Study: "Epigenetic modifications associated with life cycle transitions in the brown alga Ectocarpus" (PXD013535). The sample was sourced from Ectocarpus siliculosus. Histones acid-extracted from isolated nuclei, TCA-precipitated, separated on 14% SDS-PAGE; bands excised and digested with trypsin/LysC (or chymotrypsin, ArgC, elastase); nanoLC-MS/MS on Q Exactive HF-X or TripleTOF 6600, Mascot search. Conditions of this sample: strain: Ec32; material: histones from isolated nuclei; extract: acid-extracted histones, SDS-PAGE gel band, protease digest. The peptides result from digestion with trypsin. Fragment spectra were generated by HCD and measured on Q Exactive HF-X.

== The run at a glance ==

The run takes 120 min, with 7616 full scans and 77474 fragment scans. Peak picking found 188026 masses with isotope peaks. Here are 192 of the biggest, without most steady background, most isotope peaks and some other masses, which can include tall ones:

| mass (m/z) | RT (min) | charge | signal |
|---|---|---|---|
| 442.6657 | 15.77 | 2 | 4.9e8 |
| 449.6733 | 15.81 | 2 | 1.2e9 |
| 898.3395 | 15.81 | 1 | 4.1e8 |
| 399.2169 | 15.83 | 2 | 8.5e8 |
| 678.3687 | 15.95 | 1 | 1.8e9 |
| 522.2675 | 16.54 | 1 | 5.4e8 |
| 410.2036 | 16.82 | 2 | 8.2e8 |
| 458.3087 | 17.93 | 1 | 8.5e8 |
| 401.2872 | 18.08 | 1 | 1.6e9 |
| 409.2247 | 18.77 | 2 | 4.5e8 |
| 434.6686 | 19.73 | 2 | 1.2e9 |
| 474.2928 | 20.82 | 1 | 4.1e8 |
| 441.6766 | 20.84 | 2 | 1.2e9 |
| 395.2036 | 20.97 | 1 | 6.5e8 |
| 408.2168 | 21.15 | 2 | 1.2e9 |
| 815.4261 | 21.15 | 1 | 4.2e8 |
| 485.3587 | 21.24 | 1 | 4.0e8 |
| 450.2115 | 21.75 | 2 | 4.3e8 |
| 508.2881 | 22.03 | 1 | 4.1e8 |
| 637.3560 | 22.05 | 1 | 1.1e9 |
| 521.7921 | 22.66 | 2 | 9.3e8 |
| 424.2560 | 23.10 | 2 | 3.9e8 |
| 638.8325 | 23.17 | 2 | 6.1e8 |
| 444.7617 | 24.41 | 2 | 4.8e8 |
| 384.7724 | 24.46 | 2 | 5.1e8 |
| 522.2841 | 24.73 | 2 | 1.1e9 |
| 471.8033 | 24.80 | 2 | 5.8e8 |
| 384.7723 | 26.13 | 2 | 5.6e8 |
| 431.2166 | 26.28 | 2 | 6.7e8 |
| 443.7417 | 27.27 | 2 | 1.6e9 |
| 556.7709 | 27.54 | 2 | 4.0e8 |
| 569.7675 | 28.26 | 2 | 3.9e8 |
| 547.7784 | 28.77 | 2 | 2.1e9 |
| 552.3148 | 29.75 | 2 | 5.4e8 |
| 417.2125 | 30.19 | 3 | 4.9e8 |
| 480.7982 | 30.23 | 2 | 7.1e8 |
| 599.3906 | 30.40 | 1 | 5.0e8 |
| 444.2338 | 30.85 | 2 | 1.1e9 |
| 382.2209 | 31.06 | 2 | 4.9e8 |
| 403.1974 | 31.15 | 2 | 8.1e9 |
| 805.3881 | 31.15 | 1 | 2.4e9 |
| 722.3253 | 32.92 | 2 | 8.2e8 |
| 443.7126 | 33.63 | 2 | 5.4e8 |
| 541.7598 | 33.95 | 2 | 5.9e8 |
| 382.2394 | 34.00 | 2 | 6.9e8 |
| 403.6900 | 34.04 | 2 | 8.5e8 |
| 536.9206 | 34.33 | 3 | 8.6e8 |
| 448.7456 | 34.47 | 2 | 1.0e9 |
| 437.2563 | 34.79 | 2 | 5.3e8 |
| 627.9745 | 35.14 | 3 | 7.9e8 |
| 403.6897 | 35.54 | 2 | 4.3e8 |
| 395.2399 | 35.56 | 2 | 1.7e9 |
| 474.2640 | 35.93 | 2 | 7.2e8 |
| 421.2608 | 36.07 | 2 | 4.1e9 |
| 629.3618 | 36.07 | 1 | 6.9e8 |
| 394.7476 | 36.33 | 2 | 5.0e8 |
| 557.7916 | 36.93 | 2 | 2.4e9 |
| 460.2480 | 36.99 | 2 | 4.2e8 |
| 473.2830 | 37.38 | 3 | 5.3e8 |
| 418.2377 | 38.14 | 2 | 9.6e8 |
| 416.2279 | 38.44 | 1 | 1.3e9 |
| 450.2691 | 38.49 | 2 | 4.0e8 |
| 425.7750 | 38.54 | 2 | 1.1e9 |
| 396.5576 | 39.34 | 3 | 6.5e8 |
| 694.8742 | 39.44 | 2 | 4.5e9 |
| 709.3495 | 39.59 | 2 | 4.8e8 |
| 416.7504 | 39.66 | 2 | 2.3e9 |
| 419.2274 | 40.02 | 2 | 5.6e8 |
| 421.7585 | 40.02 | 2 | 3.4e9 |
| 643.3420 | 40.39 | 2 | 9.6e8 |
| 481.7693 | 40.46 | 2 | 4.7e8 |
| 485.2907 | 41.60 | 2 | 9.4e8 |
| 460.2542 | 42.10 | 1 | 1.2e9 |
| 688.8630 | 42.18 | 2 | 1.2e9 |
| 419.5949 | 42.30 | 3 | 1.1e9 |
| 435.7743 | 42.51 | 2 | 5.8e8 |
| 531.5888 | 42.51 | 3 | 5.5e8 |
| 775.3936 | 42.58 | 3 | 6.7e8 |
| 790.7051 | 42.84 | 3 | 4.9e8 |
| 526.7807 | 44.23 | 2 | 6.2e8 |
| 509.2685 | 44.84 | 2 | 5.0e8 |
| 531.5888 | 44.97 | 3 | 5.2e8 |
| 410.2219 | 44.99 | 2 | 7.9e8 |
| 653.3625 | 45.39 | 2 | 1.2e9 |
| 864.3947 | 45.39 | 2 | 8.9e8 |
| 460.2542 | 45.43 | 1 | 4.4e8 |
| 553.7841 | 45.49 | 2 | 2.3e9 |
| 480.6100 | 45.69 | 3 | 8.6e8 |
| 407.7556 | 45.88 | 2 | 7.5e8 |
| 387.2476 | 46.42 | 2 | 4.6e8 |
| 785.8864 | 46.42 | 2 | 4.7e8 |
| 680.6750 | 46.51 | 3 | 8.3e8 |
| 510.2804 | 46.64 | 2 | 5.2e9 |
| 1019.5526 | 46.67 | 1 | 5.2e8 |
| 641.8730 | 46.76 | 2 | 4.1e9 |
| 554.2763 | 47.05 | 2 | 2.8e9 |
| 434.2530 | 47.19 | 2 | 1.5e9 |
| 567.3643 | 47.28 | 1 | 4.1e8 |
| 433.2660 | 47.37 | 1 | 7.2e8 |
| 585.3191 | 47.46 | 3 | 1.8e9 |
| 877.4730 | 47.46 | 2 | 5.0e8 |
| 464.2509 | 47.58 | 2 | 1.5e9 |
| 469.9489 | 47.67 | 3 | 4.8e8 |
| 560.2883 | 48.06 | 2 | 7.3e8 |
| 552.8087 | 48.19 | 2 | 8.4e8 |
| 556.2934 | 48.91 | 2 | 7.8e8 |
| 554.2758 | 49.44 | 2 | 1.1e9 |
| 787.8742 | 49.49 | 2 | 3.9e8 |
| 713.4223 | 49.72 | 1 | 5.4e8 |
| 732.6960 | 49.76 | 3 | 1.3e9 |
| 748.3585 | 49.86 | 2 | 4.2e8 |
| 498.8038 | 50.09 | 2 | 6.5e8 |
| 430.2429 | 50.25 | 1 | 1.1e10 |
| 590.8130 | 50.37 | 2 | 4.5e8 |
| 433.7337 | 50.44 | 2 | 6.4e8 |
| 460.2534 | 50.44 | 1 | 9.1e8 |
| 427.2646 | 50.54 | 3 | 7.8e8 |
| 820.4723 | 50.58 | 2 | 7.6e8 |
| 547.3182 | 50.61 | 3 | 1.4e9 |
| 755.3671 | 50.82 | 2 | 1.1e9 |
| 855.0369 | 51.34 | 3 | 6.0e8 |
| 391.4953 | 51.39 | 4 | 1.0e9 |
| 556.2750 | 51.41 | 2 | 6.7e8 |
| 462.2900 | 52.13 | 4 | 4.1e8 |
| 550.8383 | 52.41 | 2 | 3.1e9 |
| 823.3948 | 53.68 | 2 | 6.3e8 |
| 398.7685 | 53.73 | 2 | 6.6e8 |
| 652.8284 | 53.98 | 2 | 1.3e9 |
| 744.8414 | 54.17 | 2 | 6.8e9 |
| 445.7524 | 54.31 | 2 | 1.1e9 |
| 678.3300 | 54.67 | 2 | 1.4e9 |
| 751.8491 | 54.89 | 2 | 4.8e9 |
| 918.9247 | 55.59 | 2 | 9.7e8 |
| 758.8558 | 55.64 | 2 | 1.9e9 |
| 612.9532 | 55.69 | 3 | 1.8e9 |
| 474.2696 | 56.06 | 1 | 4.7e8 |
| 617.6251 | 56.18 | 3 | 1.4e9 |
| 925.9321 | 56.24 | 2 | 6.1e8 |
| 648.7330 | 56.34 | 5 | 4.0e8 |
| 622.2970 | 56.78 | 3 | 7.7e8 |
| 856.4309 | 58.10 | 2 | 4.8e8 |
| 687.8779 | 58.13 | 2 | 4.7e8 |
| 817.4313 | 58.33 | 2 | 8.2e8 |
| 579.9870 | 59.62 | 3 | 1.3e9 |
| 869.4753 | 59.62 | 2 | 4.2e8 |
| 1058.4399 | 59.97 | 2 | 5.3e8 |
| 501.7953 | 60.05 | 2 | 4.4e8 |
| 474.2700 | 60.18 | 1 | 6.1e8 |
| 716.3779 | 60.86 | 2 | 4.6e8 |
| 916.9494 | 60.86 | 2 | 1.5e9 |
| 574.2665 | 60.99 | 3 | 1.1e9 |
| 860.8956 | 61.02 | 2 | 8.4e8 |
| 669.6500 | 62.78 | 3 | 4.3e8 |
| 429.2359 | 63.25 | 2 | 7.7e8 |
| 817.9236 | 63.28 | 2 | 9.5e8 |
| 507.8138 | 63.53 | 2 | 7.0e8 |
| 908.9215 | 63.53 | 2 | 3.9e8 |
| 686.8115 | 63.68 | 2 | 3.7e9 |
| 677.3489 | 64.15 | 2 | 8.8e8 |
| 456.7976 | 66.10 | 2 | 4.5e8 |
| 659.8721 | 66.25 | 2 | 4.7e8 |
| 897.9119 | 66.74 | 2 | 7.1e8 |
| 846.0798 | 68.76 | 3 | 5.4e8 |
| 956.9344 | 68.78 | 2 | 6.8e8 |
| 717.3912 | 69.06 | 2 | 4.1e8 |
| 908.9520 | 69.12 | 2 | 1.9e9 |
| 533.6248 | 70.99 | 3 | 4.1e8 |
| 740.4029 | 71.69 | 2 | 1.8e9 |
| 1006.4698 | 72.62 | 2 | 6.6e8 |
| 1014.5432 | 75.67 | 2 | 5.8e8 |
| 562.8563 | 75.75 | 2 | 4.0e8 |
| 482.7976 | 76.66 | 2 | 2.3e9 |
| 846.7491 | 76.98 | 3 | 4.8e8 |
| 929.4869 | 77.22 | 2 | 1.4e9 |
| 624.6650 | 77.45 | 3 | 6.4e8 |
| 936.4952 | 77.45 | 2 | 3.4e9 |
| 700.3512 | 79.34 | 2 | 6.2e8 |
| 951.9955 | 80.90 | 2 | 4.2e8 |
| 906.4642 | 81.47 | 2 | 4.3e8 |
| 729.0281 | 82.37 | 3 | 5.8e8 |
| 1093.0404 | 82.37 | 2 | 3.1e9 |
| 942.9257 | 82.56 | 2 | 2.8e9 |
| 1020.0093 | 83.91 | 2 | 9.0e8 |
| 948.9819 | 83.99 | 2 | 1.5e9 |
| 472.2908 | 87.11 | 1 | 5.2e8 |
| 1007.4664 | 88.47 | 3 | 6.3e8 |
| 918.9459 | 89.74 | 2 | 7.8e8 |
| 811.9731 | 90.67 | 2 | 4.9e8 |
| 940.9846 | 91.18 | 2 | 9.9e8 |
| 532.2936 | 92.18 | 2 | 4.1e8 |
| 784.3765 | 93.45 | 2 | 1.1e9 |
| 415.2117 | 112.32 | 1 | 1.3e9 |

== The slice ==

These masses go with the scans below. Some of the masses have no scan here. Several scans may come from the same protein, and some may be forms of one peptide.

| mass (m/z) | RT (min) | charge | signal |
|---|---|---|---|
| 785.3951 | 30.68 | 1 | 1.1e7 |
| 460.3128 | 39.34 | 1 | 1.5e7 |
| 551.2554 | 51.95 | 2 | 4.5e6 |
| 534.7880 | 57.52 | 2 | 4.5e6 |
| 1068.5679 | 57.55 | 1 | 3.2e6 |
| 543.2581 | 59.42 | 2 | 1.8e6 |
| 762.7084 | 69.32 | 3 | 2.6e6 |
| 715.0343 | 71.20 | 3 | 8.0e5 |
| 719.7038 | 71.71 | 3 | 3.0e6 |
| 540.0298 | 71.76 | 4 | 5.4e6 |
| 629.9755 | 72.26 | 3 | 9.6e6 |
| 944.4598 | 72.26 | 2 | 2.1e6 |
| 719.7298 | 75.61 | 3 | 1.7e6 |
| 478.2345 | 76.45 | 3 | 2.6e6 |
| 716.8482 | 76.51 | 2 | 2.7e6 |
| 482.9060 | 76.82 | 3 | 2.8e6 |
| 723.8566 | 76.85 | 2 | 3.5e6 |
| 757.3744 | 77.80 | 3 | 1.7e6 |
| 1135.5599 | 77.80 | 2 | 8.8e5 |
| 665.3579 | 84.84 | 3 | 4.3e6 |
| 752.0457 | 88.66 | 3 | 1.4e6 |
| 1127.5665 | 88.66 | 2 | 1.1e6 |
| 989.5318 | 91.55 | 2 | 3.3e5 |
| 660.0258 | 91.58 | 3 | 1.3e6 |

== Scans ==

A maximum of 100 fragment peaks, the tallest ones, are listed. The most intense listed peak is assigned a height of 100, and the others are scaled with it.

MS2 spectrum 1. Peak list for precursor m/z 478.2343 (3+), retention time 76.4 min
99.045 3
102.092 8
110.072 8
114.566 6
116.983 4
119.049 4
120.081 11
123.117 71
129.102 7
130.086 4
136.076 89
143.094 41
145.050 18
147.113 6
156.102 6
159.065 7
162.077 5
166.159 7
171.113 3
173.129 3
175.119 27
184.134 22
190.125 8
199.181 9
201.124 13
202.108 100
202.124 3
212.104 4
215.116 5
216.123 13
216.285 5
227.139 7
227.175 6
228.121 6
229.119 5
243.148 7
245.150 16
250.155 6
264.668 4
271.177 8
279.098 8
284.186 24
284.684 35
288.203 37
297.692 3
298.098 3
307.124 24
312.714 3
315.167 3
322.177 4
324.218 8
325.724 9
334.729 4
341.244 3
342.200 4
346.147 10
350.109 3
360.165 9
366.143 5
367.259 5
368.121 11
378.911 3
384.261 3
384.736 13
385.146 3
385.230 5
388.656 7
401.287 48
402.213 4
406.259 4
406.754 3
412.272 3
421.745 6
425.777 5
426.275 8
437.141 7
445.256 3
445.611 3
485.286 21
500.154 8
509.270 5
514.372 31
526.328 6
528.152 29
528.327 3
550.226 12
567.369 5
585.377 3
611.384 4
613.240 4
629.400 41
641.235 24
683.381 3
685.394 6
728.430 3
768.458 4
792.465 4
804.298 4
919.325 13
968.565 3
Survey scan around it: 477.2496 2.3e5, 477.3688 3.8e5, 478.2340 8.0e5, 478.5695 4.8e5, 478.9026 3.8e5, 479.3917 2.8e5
First choice: DDHC[Carbamidomethyl]LYDLLIR
P(correct): 99%
Alternative assignments: n/a
Protein: ACT domain-containing protein (Esi_0019_0004, D8LH40)
Fragment matches:
imm. H	110.072
imm. Y	136.076
y1	175.119
y2-NH3	271.177
y2	288.203
b3-H2O	350.109
b3	368.121
y3-NH3	384.261
y3	401.287
a4	500.154
y4	514.372
b4	528.152
y5-H2O	611.384
a5	613.240
y5	629.400
b5	641.235
y6	792.465
b6	804.298
b7	919.325

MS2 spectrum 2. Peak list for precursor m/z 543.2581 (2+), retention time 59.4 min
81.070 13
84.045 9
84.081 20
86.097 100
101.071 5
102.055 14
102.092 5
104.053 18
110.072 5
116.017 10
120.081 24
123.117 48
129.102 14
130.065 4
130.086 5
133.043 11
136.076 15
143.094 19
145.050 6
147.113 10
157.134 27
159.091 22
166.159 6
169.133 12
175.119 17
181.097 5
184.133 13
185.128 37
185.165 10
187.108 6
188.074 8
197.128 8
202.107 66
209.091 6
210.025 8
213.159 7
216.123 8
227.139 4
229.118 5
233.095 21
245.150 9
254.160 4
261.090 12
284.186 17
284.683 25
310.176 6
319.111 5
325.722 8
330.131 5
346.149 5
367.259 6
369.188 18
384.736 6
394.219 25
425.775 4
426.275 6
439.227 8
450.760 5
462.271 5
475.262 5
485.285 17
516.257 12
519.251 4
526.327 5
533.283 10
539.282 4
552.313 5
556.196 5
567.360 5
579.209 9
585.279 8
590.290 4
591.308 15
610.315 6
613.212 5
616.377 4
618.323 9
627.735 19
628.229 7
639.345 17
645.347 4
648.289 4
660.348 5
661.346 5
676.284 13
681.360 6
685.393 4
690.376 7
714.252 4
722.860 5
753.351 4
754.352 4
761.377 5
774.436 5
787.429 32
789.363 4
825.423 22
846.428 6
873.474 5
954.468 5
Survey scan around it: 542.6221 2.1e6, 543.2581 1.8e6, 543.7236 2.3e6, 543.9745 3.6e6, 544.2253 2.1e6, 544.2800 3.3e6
First choice: MEWSITYR
P(correct): 99%
Alternative assignments: n/a
Protein: ACT domain-containing protein (Esi_0019_0004, D8LH40)
Fragment matches:
imm. E-H2O	84.045
imm. L/I	86.097
imm. E	102.055
imm. M	104.053
imm. Y	136.076
imm. W	159.091
y1	175.119
a2	233.095
b2	261.090
y3	439.227
y4	552.313
y5	639.345
y6	825.423
y7	954.468
Likely co-fragmented peptide: RAEGFVLVYDVSNR [z=3] - y4 475.262, y5 590.290, b6 660.348, y6 753.351

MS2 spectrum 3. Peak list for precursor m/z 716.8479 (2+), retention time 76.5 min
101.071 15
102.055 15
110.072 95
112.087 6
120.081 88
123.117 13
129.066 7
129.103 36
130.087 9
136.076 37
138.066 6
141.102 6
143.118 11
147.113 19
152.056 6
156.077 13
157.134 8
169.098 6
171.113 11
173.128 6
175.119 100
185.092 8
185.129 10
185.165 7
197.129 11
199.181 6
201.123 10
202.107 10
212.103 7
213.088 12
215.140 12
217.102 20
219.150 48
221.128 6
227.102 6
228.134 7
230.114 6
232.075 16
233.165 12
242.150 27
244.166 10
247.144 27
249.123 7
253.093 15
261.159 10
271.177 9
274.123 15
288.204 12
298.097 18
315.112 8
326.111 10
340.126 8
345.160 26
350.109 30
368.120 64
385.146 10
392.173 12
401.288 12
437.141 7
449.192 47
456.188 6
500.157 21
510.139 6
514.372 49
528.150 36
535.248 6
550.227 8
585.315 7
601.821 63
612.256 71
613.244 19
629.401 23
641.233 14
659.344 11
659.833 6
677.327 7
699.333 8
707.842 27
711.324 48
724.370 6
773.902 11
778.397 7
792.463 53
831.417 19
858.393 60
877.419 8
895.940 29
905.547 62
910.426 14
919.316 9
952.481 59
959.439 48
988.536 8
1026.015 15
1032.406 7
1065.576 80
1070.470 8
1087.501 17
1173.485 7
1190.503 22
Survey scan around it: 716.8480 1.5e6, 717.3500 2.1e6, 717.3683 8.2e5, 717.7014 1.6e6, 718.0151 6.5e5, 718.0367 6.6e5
The same neutral mass as scan 1, at another charge and at about the same time. Recurring here: that scan's b4, b5, y1, y2, y3, y4, y5 and y6.
First choice: DDHC[Carbamidomethyl]LYDLLIR
P(correct): 99%
Alternative assignments: n/a
Protein: ACT domain-containing protein (Esi_0019_0004, D8LH40)
Fragment matches:
imm. H	110.072
imm. R-NH3	112.087
imm. Y	136.076
y1	175.119
y2-NH3	271.177
y2	288.204
a3	340.126
b3-H2O	350.109
b3	368.120
y3	401.288
a4	500.157
b4-H2O	510.139
y4	514.372
b4	528.150
y9++	601.821
a5	613.244
y5	629.401
b5	641.233
precursor-H2O++	707.842
y6	792.463
y7	905.547
b8	1032.406
y8	1065.576

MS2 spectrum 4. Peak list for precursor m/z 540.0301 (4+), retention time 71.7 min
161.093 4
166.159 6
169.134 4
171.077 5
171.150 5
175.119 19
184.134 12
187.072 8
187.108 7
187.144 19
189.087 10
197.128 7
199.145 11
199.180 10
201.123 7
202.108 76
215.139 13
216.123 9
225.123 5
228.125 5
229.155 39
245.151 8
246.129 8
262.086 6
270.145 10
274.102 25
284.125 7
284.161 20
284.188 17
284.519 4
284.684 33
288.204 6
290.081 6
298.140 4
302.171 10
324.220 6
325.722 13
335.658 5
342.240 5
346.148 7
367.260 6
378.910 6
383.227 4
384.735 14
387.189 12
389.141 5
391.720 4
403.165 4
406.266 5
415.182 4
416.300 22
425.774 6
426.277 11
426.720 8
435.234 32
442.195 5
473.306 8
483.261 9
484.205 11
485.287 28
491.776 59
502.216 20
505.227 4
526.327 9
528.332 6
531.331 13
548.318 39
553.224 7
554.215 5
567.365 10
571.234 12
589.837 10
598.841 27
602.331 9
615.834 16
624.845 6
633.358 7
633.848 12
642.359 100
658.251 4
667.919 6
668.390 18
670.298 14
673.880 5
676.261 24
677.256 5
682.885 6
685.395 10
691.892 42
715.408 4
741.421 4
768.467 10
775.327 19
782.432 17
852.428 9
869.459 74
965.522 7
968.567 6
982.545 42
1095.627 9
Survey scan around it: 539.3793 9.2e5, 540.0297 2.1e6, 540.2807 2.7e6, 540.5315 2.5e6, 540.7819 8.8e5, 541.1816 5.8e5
First choice: SGELDC[Propionamide]VVSTIISNHDKLR
P(correct): 90%
Alternative assignments: n/a
Protein: ACT domain-containing protein (Esi_0019_0004, D8LH40)
Fragment matches:
int(ST-CO)	161.093
int(ST-H2O)	171.077
int(VV-CO)	171.150
y1	175.119
int(GE)	187.072
int(VS)	187.108
int(TI-CO)	187.144
int(ST)	189.087
int(TI-H2O)	197.128
int(VV)	199.145
int(IS)	201.123
int(TI)	215.139
int(DC[Propionamide]-CO)	262.086
b3	274.102
int(STI-H2O)	284.161
y2	288.204
int(DC[Propionamide])	290.081
int(STI)	302.171
b4	387.189
y6++	391.720
int(LDC[Propionamide])	403.165
int(GELD)	415.182
y3	416.300
y7-NH3++	426.720
y7++	435.234
y8-NH3++	483.261
b5-H2O	484.205
y8++	491.776
b5	502.216
y4	531.331
y9++	548.318
y10-H2O++	589.837
y10++	598.841
y11-H2O++	633.358
y11-NH3++	633.848
y11++	642.359
b6-H2O	658.251
y5	668.390
b6	676.261
y12-H2O++	682.885
y12++	691.892
y13++	741.421
b7	775.327
y6	782.432
y7-NH3	852.428
y7	869.459
y8-NH3	965.522
y8	982.545
y9	1095.627

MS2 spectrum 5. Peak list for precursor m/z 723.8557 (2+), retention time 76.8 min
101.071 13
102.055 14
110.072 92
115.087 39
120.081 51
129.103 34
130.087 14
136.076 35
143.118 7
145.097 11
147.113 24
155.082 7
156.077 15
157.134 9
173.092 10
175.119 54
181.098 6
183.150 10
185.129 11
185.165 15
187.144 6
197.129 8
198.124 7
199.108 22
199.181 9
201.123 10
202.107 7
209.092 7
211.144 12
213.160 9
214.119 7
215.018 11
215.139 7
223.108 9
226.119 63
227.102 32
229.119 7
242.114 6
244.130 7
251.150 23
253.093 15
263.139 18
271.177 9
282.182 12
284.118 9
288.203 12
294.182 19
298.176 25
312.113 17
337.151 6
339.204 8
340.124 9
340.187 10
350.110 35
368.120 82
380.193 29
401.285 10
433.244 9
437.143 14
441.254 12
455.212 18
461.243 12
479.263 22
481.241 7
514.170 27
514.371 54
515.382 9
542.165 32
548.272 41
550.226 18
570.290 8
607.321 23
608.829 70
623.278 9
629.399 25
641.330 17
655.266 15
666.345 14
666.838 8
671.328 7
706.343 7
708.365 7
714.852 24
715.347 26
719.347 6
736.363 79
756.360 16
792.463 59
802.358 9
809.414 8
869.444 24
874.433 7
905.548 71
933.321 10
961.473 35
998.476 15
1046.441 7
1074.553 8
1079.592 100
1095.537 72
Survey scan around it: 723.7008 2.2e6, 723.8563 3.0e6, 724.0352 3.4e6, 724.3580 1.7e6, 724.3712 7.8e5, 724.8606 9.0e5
Compared with scan 3, this peptide measures about 14.02 Da heavier. Recurring here: scan 3's b3, y1, y2, y3, y4, y5, y6 and y7. Moved by the same mass, divided by the ion's charge: scan 3's b4 to 542.165, y8 to 1079.592, y9++ to 608.829.
First choice: DDHC[Propionamide]LYDLLIR
P(correct): 90%
Alternative assignments: n/a
Protein: ACT domain-containing protein (Esi_0019_0004, D8LH40)
Fragment matches:
imm. H	110.072
imm. Y	136.076
y1	175.119
y2-NH3	271.177
y2	288.203
a3	340.124
b3-H2O	350.110
b3	368.120
y3	401.285
a4	514.170
y4	514.371
b4	542.165
y9++	608.829
y5	629.399
y10++	666.345
precursor-H2O++	714.852
precursor-NH3++	715.347
y6	792.463
y7	905.548
y8	1079.592

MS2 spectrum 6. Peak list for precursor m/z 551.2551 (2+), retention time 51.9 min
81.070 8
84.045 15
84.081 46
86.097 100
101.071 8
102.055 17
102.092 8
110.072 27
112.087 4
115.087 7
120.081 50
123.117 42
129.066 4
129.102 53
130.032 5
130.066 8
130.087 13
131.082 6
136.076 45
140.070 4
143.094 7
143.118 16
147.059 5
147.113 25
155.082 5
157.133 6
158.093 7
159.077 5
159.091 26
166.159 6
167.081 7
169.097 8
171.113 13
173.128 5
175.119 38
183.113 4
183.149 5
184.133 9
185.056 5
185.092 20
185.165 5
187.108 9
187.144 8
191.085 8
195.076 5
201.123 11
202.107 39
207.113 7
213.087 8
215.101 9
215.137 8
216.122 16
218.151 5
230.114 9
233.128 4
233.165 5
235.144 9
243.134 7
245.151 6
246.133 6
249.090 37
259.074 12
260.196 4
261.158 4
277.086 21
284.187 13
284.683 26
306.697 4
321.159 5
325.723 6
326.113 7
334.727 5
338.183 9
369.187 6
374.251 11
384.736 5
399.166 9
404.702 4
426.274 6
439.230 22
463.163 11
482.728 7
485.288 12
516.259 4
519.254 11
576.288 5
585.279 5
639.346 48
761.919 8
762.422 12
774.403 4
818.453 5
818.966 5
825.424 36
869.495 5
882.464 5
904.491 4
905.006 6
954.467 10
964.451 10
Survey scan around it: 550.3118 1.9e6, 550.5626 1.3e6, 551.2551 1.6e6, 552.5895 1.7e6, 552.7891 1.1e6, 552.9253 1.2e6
Compared with scan 2, this peptide measures about 15.99 Da heavier. Recurring here: that scan's y1, y3, y5, y6 and y7. Shifted by that mass: that scan's b2 to 277.086.
First choice: M[Oxidation]EWSITYR
P(correct): 99%
Alternative assignments: n/a
Protein: ACT domain-containing protein (Esi_0019_0004, D8LH40)
Fragment matches:
imm. E-H2O	84.045
imm. L/I	86.097
imm. E	102.055
imm. R-NH3	112.087
imm. Y	136.076
y1-NH3	158.093
imm. W	159.091
y1	175.119
b2-CH4SO	213.087
a2	249.090
b2-H2O	259.074
b2	277.086
y2-NH3	321.159
y2	338.183
b3-CH4SO	399.166
y6-NH3++	404.702
y3	439.230
b3	463.163
precursor-CH4SO++	519.254
y5	639.346
y6	825.424
y7	954.467

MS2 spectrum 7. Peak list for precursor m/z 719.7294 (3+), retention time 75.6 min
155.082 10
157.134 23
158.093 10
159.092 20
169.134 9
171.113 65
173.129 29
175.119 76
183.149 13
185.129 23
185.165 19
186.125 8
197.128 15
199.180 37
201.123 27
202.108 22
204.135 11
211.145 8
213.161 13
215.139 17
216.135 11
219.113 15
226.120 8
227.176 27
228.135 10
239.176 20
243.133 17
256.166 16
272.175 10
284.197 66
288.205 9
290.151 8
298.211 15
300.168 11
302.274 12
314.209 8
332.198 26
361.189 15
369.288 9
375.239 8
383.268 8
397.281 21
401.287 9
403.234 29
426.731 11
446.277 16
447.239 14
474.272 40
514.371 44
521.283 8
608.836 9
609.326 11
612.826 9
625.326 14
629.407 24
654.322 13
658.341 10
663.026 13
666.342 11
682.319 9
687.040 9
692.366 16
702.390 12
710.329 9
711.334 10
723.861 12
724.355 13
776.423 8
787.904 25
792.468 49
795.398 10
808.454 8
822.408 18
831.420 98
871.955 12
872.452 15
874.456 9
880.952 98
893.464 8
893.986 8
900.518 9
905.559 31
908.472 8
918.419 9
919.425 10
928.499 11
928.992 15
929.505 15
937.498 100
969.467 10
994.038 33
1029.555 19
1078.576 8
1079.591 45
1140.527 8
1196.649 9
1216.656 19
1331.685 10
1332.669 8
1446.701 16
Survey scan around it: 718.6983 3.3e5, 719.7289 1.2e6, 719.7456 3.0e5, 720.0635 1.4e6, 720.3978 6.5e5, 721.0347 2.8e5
Compared with scan 5, this peptide measures about 710.47 Da heavier. Shared peaks include that scan's y1, y2, y3, y4, y6, y8, y9++ and y10++.
First choice: VAILVSKDDHC[Propionamide]LYDLLIR
P(correct): 75%
Alternative assignments: n/a
Protein: ACT domain-containing protein (Esi_0019_0004, D8LH40), if the peptide is right
Fragment matches:
int(AI-CO)	157.134
y1-NH3	158.093
b2	171.113
y1	175.119
int(AI)	185.129
int(LV-CO)	185.165
int(IL-CO)	199.180
int(LV)	213.161
int(SK)	216.135
int(IL)	227.176
b3	284.197
y2	288.205
int(AIL)	298.211
a4	369.288
b4	397.281
y3	401.287
y4	514.371
y9++	608.836
y16+++	663.026
y10++	666.342
y11++	723.861
y12++	787.904
y6	792.468
b14++	822.408
y13++	831.420
y14-H2O++	871.955
y14-H2O++ M+1	872.452
y14++	880.952
y15-H2O++	928.499
y15-NH3++	928.992
y15++	937.498
y16++	994.038
y17++	1029.555
y8	1079.591
y9	1216.656
y10	1331.685
y11	1446.701

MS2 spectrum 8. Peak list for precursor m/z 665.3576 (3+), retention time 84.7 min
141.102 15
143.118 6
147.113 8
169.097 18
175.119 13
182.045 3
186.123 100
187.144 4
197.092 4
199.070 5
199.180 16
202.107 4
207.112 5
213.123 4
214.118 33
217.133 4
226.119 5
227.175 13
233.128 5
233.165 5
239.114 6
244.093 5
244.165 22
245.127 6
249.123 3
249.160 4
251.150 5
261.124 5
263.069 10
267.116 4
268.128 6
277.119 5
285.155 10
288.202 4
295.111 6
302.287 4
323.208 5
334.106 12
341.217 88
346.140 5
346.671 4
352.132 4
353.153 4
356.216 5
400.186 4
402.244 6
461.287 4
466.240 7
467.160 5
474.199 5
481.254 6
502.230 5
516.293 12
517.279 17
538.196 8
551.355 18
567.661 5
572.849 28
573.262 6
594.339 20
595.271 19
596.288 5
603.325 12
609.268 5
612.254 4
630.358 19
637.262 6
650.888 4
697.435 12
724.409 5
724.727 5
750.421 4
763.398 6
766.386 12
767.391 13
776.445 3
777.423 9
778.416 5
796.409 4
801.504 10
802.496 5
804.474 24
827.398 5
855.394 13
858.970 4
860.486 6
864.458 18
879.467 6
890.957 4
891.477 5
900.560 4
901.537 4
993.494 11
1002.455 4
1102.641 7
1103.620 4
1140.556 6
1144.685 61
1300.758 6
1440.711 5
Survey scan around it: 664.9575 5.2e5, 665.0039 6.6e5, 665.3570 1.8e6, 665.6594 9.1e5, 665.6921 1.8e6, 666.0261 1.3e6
First choice: NVADM[Oxidation]FGVPFVHLPIPPK
P(correct): 99%
Alternative assignments: n/a
Protein: ACT domain-containing protein (Esi_0019_0004, D8LH40)
Fragment matches:
y1	147.113
a2	186.123
b2-NH3	197.092
b2	214.118
y2	244.165
b3-NH3	268.128
b3	285.155
y3-H2O	323.208
int(ADM[Oxidation])	334.106
y3	341.217
int(M[Oxidation]FG)	352.132
b4	400.186
int(HLPI)	461.287
int(DM[Oxidation]FG)	467.160
int(PFVH)	481.254
y5	551.355
y10++	572.849
int(PFVHL)	594.339
y12++	650.888
y7	801.504
y8	900.560
y10	1144.685

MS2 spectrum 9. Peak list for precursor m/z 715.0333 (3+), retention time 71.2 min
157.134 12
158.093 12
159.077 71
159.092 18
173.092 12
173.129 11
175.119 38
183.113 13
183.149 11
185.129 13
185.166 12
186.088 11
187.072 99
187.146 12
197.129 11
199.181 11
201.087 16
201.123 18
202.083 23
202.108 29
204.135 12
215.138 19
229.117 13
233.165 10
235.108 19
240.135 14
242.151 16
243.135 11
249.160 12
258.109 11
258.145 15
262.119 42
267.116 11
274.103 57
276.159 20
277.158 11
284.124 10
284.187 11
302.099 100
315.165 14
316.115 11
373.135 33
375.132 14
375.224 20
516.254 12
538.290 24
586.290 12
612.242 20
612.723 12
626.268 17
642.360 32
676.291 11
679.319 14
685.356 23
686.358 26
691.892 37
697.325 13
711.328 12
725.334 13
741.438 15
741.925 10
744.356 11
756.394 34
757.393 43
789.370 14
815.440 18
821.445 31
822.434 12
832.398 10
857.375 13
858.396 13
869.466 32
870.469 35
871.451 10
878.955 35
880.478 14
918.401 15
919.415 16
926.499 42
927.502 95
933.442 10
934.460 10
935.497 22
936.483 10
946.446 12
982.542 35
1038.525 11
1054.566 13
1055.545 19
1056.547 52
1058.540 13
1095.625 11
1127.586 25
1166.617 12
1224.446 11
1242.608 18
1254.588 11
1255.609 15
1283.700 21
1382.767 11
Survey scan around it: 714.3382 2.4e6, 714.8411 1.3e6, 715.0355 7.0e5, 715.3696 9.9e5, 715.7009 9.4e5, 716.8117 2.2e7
Against scan 4, the neutral mass is about 14.01 Da lighter. The peaks in common include scan 4's b3, y1, y7, y8, y9, y11++, y12++ and y13++.
First choice: SGELDC[Carbamidomethyl]VVSTIISNHDKLR
P(correct): 99%
Alternative assignments: n/a
Protein: ACT domain-containing protein (Esi_0019_0004, D8LH40)
Fragment matches:
y1-NH3	158.093
y1	175.119
b3	274.103
int(ISN)	315.165
int(DC[Carbamidomethyl]V)	375.132
y11++	642.360
y12++	691.892
y13++	741.438
y14++	821.445
y7	869.466
y7 M+1	870.469
y15++	878.955
y16-H2O++	926.499
y16++	935.497
y8	982.542
y9	1095.625
y11	1283.700
y12	1382.767

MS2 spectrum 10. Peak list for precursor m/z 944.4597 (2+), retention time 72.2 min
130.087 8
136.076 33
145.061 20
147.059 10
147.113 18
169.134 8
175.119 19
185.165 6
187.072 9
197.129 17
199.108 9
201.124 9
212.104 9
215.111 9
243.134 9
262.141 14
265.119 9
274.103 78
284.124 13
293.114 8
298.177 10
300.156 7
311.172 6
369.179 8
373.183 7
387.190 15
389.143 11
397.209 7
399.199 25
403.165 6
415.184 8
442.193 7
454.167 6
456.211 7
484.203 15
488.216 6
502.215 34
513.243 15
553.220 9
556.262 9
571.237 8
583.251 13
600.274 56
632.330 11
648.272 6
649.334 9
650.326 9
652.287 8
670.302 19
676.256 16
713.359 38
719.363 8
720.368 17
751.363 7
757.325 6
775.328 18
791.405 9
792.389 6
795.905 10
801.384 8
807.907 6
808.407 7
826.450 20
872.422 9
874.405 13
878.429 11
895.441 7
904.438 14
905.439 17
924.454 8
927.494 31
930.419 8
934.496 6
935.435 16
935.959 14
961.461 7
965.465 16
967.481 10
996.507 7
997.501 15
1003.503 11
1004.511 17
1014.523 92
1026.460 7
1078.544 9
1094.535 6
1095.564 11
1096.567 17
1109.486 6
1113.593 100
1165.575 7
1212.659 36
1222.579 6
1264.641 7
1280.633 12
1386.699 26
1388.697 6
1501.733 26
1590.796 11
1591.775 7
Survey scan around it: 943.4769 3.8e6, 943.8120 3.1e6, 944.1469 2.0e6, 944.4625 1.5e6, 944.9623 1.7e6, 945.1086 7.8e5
Relative to scan 4, the neutral mass is about 269.19 Da lighter. Shared peaks include that scan's b3, b4, b5, b6 and b7. Shifted by that mass: scan 4's y3 to 147.113 (y1 here), y4 to 262.141 (y2 here), y5 to 399.199 (y3 here), y6 to 513.243 (y4 here), y7 to 600.274 (y5 here).
First choice: SGELDC[Propionamide]VVSTIISNHDK
P(correct): 90%
Alternative assignments: n/a
Protein: ACT domain-containing protein (Esi_0019_0004, D8LH40)
Fragment matches:
y1-NH3	130.087
b2	145.061
y1	147.113
int(GE)	187.072
int(IS)	201.124
int(EL)	243.134
y2	262.141
b3	274.103
int(GEL)	300.156
b4-H2O	369.179
b4	387.190
y3	399.199
int(LDC[Propionamide])	403.165
int(GELD)	415.184
int(SNHD)	454.167
b5-H2O	484.203
int(DC[Propionamide]VV)	488.216
b5	502.215
y4	513.243
y5-NH3	583.251
y5	600.274
b6	676.256
y6	713.359
y13++	751.363
b7-H2O	757.325
b7	775.328
y14++	807.907
y14++ M+1	808.407
y7	826.450
y15++	872.422
b8	874.405
y8	927.494
precursor-NH3++	935.959
y9-H2O	996.507
y9-NH3	997.501
y9	1014.523
y10-H2O	1095.564
y10-NH3	1096.567
y10	1113.593
y11	1212.659
y12	1386.699
y13	1501.733

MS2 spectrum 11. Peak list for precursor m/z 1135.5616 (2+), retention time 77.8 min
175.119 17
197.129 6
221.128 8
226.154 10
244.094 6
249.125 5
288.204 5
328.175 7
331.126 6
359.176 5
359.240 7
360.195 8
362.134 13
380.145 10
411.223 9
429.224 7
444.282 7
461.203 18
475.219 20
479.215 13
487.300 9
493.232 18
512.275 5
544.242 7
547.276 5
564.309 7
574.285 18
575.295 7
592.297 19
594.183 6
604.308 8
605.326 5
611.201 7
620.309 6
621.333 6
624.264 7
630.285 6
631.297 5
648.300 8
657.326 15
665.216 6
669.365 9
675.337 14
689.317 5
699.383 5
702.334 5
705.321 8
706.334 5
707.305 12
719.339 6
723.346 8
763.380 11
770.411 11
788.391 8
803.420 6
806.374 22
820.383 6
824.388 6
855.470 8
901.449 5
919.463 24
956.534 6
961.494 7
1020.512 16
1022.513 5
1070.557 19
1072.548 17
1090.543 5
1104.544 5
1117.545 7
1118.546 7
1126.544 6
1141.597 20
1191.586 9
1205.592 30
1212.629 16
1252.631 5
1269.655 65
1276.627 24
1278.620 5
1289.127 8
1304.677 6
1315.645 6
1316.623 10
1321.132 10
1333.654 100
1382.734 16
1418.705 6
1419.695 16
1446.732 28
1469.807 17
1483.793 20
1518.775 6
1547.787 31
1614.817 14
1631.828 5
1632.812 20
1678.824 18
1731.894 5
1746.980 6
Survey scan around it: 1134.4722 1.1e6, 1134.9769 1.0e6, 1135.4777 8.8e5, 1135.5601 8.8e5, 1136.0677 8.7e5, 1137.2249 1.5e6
First choice: VDYTLMTIGAANTGVM[Oxidation]EQALR
P(correct): 99%
Alternative assignments: n/a
Protein: ACT domain-containing protein (Esi_0019_0004, D8LH40)
Fragment matches:
y1	175.119
y2	288.204
y3	359.240
int(DYT-H2O)	362.134
int(DYT)	380.145
b4-H2O	461.203
b4	479.215
y4	487.300
int(DYTL)	493.232
b5-H2O	574.285
b5	592.297
y6-CH4SO	699.383
b6-H2O	705.321
b6	723.346
y6	763.380
b7-H2O	806.374
b7	824.388
y8-CH4SO	855.470
y8-H2O	901.449
y8	919.463
y9	1020.512
y10-CH4SO	1070.557
y10-NH3	1117.545
b11-H2O	1118.546
precursor-H2O++	1126.544
y11-CH4SO	1141.597
y11	1205.592
y12-CH4SO	1212.629
y13-CH4SO	1269.655
y12	1276.627
y13-H2O	1315.645
y13-NH3	1316.623
y13	1333.654
y14-CH4SO	1382.734
y14	1446.732
y15-CH4SO	1483.793
y15	1547.787
y16	1678.824

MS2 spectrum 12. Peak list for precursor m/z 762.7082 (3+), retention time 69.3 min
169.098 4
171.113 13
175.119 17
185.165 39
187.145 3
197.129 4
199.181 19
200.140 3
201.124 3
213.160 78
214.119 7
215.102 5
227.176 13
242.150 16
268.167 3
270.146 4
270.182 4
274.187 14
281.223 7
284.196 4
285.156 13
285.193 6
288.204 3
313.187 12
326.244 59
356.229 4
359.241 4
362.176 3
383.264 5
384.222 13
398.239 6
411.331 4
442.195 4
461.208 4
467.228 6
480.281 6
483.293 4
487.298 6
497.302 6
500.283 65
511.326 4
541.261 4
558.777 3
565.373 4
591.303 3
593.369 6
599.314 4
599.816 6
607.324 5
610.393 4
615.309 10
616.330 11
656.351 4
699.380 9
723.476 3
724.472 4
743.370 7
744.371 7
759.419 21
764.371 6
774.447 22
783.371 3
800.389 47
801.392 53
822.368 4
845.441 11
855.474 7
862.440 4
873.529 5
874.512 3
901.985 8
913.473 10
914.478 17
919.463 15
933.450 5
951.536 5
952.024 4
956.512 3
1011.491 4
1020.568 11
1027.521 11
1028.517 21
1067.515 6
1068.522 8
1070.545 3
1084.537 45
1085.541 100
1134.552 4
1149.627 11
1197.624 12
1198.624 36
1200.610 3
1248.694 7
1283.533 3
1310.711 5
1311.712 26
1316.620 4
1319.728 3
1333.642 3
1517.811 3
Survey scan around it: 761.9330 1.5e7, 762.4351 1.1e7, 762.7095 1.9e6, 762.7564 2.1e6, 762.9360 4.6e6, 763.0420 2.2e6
Relative to scan 11, this peptide measures about 15.99 Da heavier. Recurring here: scan 11's y1, y2, y3, y4, y8 and y13.
First choice: VDYTLM[Oxidation]TIGAANTGVM[Oxidation]EQALR
P(correct): 90%
Alternative assignments: n/a
Protein: ACT domain-containing protein (Esi_0019_0004, D8LH40)
Fragment matches:
y1	175.119
b2	215.102
y2	288.204
y3	359.241
b4-H2O	461.208
y4	487.298
y10-H2O++	558.777
y5-NH3	599.314
y5	616.330
y6-CH4SO	699.380
b7-H2O	822.368
y7	862.440
y8	919.463
y9-CH4SO	956.512
y19-H2O++	1027.521
y10	1134.552
y13-NH3	1316.620
y13	1333.642
Likely co-fragmented peptide: VILIGNLGQDPEVR [z=2] - b2 213.160, y2 274.187, b3 326.244, y4 500.283, b6 610.393, y5 615.309, b7 723.476, y6 743.370, y7 800.389, y8 913.473, y10 1084.537, y11 1197.624

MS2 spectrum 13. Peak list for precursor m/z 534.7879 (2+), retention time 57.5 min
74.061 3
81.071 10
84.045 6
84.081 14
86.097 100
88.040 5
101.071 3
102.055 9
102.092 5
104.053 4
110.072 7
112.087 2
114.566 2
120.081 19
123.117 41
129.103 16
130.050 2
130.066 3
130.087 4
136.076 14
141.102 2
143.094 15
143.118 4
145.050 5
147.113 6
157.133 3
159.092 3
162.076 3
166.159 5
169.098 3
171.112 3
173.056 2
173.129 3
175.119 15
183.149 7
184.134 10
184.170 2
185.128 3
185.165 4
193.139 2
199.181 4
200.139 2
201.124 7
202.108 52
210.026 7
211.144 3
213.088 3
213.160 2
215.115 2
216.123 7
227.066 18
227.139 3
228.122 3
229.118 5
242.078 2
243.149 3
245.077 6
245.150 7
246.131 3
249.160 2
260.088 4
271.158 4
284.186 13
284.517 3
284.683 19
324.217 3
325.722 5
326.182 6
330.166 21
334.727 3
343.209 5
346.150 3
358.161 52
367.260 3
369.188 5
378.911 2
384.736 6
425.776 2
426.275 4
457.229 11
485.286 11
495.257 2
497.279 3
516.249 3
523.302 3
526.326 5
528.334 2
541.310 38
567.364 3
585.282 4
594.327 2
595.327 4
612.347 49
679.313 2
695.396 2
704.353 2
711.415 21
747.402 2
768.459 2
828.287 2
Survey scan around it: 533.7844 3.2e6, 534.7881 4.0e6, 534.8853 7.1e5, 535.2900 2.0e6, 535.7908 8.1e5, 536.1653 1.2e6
First choice: [Acetyl]-SDLVAPTPAR
P(correct): 99%
Alternative assignments: n/a
Protein: ACT domain-containing protein (Esi_0019_0004, D8LH40)
Fragment matches:
imm. T	74.061
imm. L/I	86.097
imm. D	88.040
a1	102.055
imm. R-NH3	112.087
b1	130.050
int(AP-CO)	141.102
int(VA-CO)	143.118
int(AP)	169.098
int(VA)	171.112
y1	175.119
int(LV-CO)	185.165
int(DL-CO)	201.124
int(LV)	213.160
b2-H2O	227.066
int(DL)	229.118
b2	245.077
y5++	271.158
y3-NH3	326.182
a3	330.166
y3	343.209
b3	358.161
b4	457.229
y5-H2O	523.302
y5	541.310
y6	612.347
y7	711.415

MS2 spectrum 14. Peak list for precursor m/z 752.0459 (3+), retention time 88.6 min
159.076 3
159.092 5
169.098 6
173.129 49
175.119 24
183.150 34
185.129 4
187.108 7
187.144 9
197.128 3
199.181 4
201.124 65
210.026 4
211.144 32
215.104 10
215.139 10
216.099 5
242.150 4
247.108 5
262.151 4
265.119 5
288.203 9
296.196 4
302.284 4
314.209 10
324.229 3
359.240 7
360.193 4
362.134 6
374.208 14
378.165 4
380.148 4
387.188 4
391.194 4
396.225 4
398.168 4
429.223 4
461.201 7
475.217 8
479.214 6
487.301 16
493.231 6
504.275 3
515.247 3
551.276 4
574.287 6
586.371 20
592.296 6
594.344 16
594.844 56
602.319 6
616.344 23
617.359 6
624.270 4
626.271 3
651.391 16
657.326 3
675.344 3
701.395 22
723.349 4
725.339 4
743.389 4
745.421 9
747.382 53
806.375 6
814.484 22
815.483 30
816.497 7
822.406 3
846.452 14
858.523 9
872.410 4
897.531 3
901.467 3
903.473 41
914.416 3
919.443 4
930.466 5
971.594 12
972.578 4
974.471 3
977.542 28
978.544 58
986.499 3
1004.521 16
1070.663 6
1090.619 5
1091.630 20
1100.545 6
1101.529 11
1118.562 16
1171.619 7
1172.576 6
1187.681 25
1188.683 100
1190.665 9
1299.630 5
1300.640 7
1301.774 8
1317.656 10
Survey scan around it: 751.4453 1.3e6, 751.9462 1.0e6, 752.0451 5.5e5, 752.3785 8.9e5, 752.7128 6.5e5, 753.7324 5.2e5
Compared with scan 11, the neutral mass is about 15.99 Da lighter. Shared peaks include that scan's b4, b5, y1, y2, y3 and y4. Shifted by that mass: that scan's y6 to 747.382, y8 to 903.473, y9 to 1004.521, y13 to 1317.656.
First choice: VDYTLMTIGAANTGVMEQALR
P(correct): 99%
Alternative assignments: n/a
Protein: ACT domain-containing protein (Esi_0019_0004, D8LH40)
Fragment matches:
y1	175.119
a2	187.108
b2	215.104
int(IGA)	242.150
y2	288.203
y3	359.240
int(DYT-H2O)	362.134
b3	378.165
int(DYT)	380.148
b4-H2O	461.201
b4	479.214
y4	487.301
int(DYTL)	493.231
y10-NH3++	551.276
b5-H2O	574.287
b5	592.296
y5	616.344
y6	747.382
b7-H2O	806.375
y7	846.452
y8	903.473
y18-NH3++	930.466
y9-H2O	986.499
y9	1004.521
y10-H2O	1100.545
y10-NH3	1101.529
y10	1118.562
y11-NH3	1172.576
y13-NH3	1300.640
y13	1317.656

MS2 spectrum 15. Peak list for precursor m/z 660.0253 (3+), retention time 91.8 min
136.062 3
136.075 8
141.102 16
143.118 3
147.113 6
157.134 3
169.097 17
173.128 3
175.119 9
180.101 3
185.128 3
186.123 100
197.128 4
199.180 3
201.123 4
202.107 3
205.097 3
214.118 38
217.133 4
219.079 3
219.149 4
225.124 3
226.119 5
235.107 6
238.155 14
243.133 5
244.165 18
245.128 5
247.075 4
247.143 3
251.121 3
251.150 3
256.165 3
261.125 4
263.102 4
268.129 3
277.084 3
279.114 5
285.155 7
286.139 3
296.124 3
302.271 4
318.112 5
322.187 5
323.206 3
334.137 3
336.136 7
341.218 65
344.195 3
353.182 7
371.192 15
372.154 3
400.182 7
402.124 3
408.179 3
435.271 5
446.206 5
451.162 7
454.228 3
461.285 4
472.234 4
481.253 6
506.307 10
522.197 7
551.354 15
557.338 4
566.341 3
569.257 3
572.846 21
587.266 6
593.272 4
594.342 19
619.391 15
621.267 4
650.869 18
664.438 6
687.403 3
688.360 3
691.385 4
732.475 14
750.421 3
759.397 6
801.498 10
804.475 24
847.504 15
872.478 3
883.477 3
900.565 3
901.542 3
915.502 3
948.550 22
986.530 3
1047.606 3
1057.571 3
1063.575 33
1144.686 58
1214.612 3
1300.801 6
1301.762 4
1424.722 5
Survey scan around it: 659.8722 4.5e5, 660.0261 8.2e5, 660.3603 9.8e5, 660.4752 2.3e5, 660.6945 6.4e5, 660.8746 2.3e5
Relative to scan 8, this peptide measures about 16.00 Da lighter. The peaks in common include scan 8's y1, y2, y3, y5, y7, y8, y10 and y10++.
First choice: NVADMFGVPFVHLPIPPK
P(correct): 99%
Alternative assignments: n/a
Protein: ACT domain-containing protein (Esi_0019_0004, D8LH40)
Fragment matches:
y1	147.113
a2	186.123
int(VP)	197.128
int(FG)	205.097
b2	214.118
int(PF-CO)	217.133
int(DM-CO)	219.079
int(FV-CO)	219.149
y2	244.165
int(PF)	245.128
int(DM)	247.075
int(FV)	247.143
int(MF-CO)	251.121
int(HL)	251.150
b3-NH3	268.129
int(MF)	279.114
b3	285.155
int(VAD)	286.139
int(ADM)	318.112
y3-H2O	323.206
int(MFG)	336.136
y3	341.218
int(VPF)	344.195
b4	400.182
int(DMFG)	451.162
int(HLPI)	461.285
int(PFVH)	481.253
y5	551.354
y10++	572.846
int(PFVHL)	594.342
y6	664.438
y7	801.498
y8	900.565
y10	1144.686

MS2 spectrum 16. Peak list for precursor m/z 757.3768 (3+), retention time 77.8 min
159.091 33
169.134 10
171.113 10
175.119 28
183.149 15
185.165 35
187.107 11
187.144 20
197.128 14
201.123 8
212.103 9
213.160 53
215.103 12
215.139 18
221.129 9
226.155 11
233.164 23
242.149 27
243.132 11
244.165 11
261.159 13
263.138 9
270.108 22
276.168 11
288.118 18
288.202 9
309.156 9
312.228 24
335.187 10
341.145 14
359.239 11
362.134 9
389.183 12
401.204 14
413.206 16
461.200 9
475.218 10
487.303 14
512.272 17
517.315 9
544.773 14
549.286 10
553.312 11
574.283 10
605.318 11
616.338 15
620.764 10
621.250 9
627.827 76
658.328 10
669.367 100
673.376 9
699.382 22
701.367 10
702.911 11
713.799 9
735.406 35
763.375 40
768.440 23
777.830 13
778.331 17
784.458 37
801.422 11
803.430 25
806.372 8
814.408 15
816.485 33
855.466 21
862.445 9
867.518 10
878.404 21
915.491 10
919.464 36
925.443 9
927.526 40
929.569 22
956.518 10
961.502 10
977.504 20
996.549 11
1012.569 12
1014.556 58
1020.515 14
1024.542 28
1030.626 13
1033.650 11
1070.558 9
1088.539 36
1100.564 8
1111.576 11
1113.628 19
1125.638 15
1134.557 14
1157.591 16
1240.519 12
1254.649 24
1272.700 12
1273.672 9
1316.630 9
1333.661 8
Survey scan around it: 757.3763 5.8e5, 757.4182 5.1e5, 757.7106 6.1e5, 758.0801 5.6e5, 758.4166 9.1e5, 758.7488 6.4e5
Same neutral mass as scan 11, at another charge and at about the same time. Shared peaks include that scan's y1, y2, y3, y4, y6, y8, y9 and y13.
First choice: VDYTLMTIGAANTGVM[Oxidation]EQALR
P(correct): 90%
Alternative assignments: n/a
Protein: ACT domain-containing protein (Esi_0019_0004, D8LH40)
Fragment matches:
y1	175.119
a2	187.107
b2	215.103
y2	288.202
y3	359.239
b4-H2O	461.200
y4	487.303
b5-H2O	574.283
y5	616.338
y13-H2O++	658.328
y6-CH4SO	699.382
y6	763.375
b7-H2O	806.372
y8-CH4SO	855.466
y7	862.445
y8	919.464
y9-CH4SO	956.518
y9	1020.515
y10-CH4SO	1070.558
y10	1134.557
y13-NH3	1316.630
y13	1333.661

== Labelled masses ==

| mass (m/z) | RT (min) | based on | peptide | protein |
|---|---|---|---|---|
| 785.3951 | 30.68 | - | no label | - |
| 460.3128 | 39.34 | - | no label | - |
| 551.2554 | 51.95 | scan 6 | M[Oxidation]EWSITYR | ACT domain-containing protein (D8LH40) |
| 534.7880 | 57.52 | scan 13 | [Acetyl]-SDLVAPTPAR | ACT domain-containing protein (D8LH40) |
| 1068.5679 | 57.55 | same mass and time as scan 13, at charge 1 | [Acetyl]-SDLVAPTPAR | ACT domain-containing protein (D8LH40) |
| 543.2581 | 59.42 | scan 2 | MEWSITYR | ACT domain-containing protein (D8LH40) |
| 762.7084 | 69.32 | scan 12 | VDYTLM[Oxidation]TIGAANTGVM[Oxidation]EQALR | ACT domain-containing protein (D8LH40) |
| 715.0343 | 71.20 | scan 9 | SGELDC[Carbamidomethyl]VVSTIISNHDKLR | ACT domain-containing protein (D8LH40) |
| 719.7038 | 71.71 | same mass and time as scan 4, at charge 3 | SGELDC[Propionamide]VVSTIISNHDKLR | ACT domain-containing protein (D8LH40) |
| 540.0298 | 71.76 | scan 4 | SGELDC[Propionamide]VVSTIISNHDKLR | ACT domain-containing protein (D8LH40) |
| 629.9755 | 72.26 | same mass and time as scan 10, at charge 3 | SGELDC[Propionamide]VVSTIISNHDK | ACT domain-containing protein (D8LH40) |
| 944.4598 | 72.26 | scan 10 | SGELDC[Propionamide]VVSTIISNHDK | ACT domain-containing protein (D8LH40) |
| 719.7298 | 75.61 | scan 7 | VAILVSKDDHC[Propionamide]LYDLLIR (uncertain) | ACT domain-containing protein (D8LH40), if the peptide is right |
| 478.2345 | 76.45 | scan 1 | DDHC[Carbamidomethyl]LYDLLIR | ACT domain-containing protein (D8LH40) |
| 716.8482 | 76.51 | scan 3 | DDHC[Carbamidomethyl]LYDLLIR | ACT domain-containing protein (D8LH40) |
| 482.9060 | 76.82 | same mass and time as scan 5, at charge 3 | DDHC[Propionamide]LYDLLIR | ACT domain-containing protein (D8LH40) |
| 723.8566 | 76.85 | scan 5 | DDHC[Propionamide]LYDLLIR | ACT domain-containing protein (D8LH40) |
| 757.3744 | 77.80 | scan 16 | VDYTLMTIGAANTGVM[Oxidation]EQALR | ACT domain-containing protein (D8LH40) |
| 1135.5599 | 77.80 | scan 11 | VDYTLMTIGAANTGVM[Oxidation]EQALR | ACT domain-containing protein (D8LH40) |
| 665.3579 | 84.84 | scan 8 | NVADM[Oxidation]FGVPFVHLPIPPK | ACT domain-containing protein (D8LH40) |
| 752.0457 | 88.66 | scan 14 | VDYTLMTIGAANTGVMEQALR | ACT domain-containing protein (D8LH40) |
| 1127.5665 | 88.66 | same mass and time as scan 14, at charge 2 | VDYTLMTIGAANTGVMEQALR | ACT domain-containing protein (D8LH40) |
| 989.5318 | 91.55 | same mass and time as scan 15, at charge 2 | NVADMFGVPFVHLPIPPK | ACT domain-containing protein (D8LH40) |
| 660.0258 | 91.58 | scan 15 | NVADMFGVPFVHLPIPPK | ACT domain-containing protein (D8LH40) |

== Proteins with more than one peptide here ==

- Scans 1, 2, 3, 4, 5, 6, 8, 9, 10, 11, 12, 13, 14, 15 and 16: 7 peptides of ACT domain-containing protein (Esi_0019_0004, D8LH40). These scans cover residues 2-11, 100-120, 128-135, 148-158 and 161-197 of its 339 residues. Scan 7 may belong here too.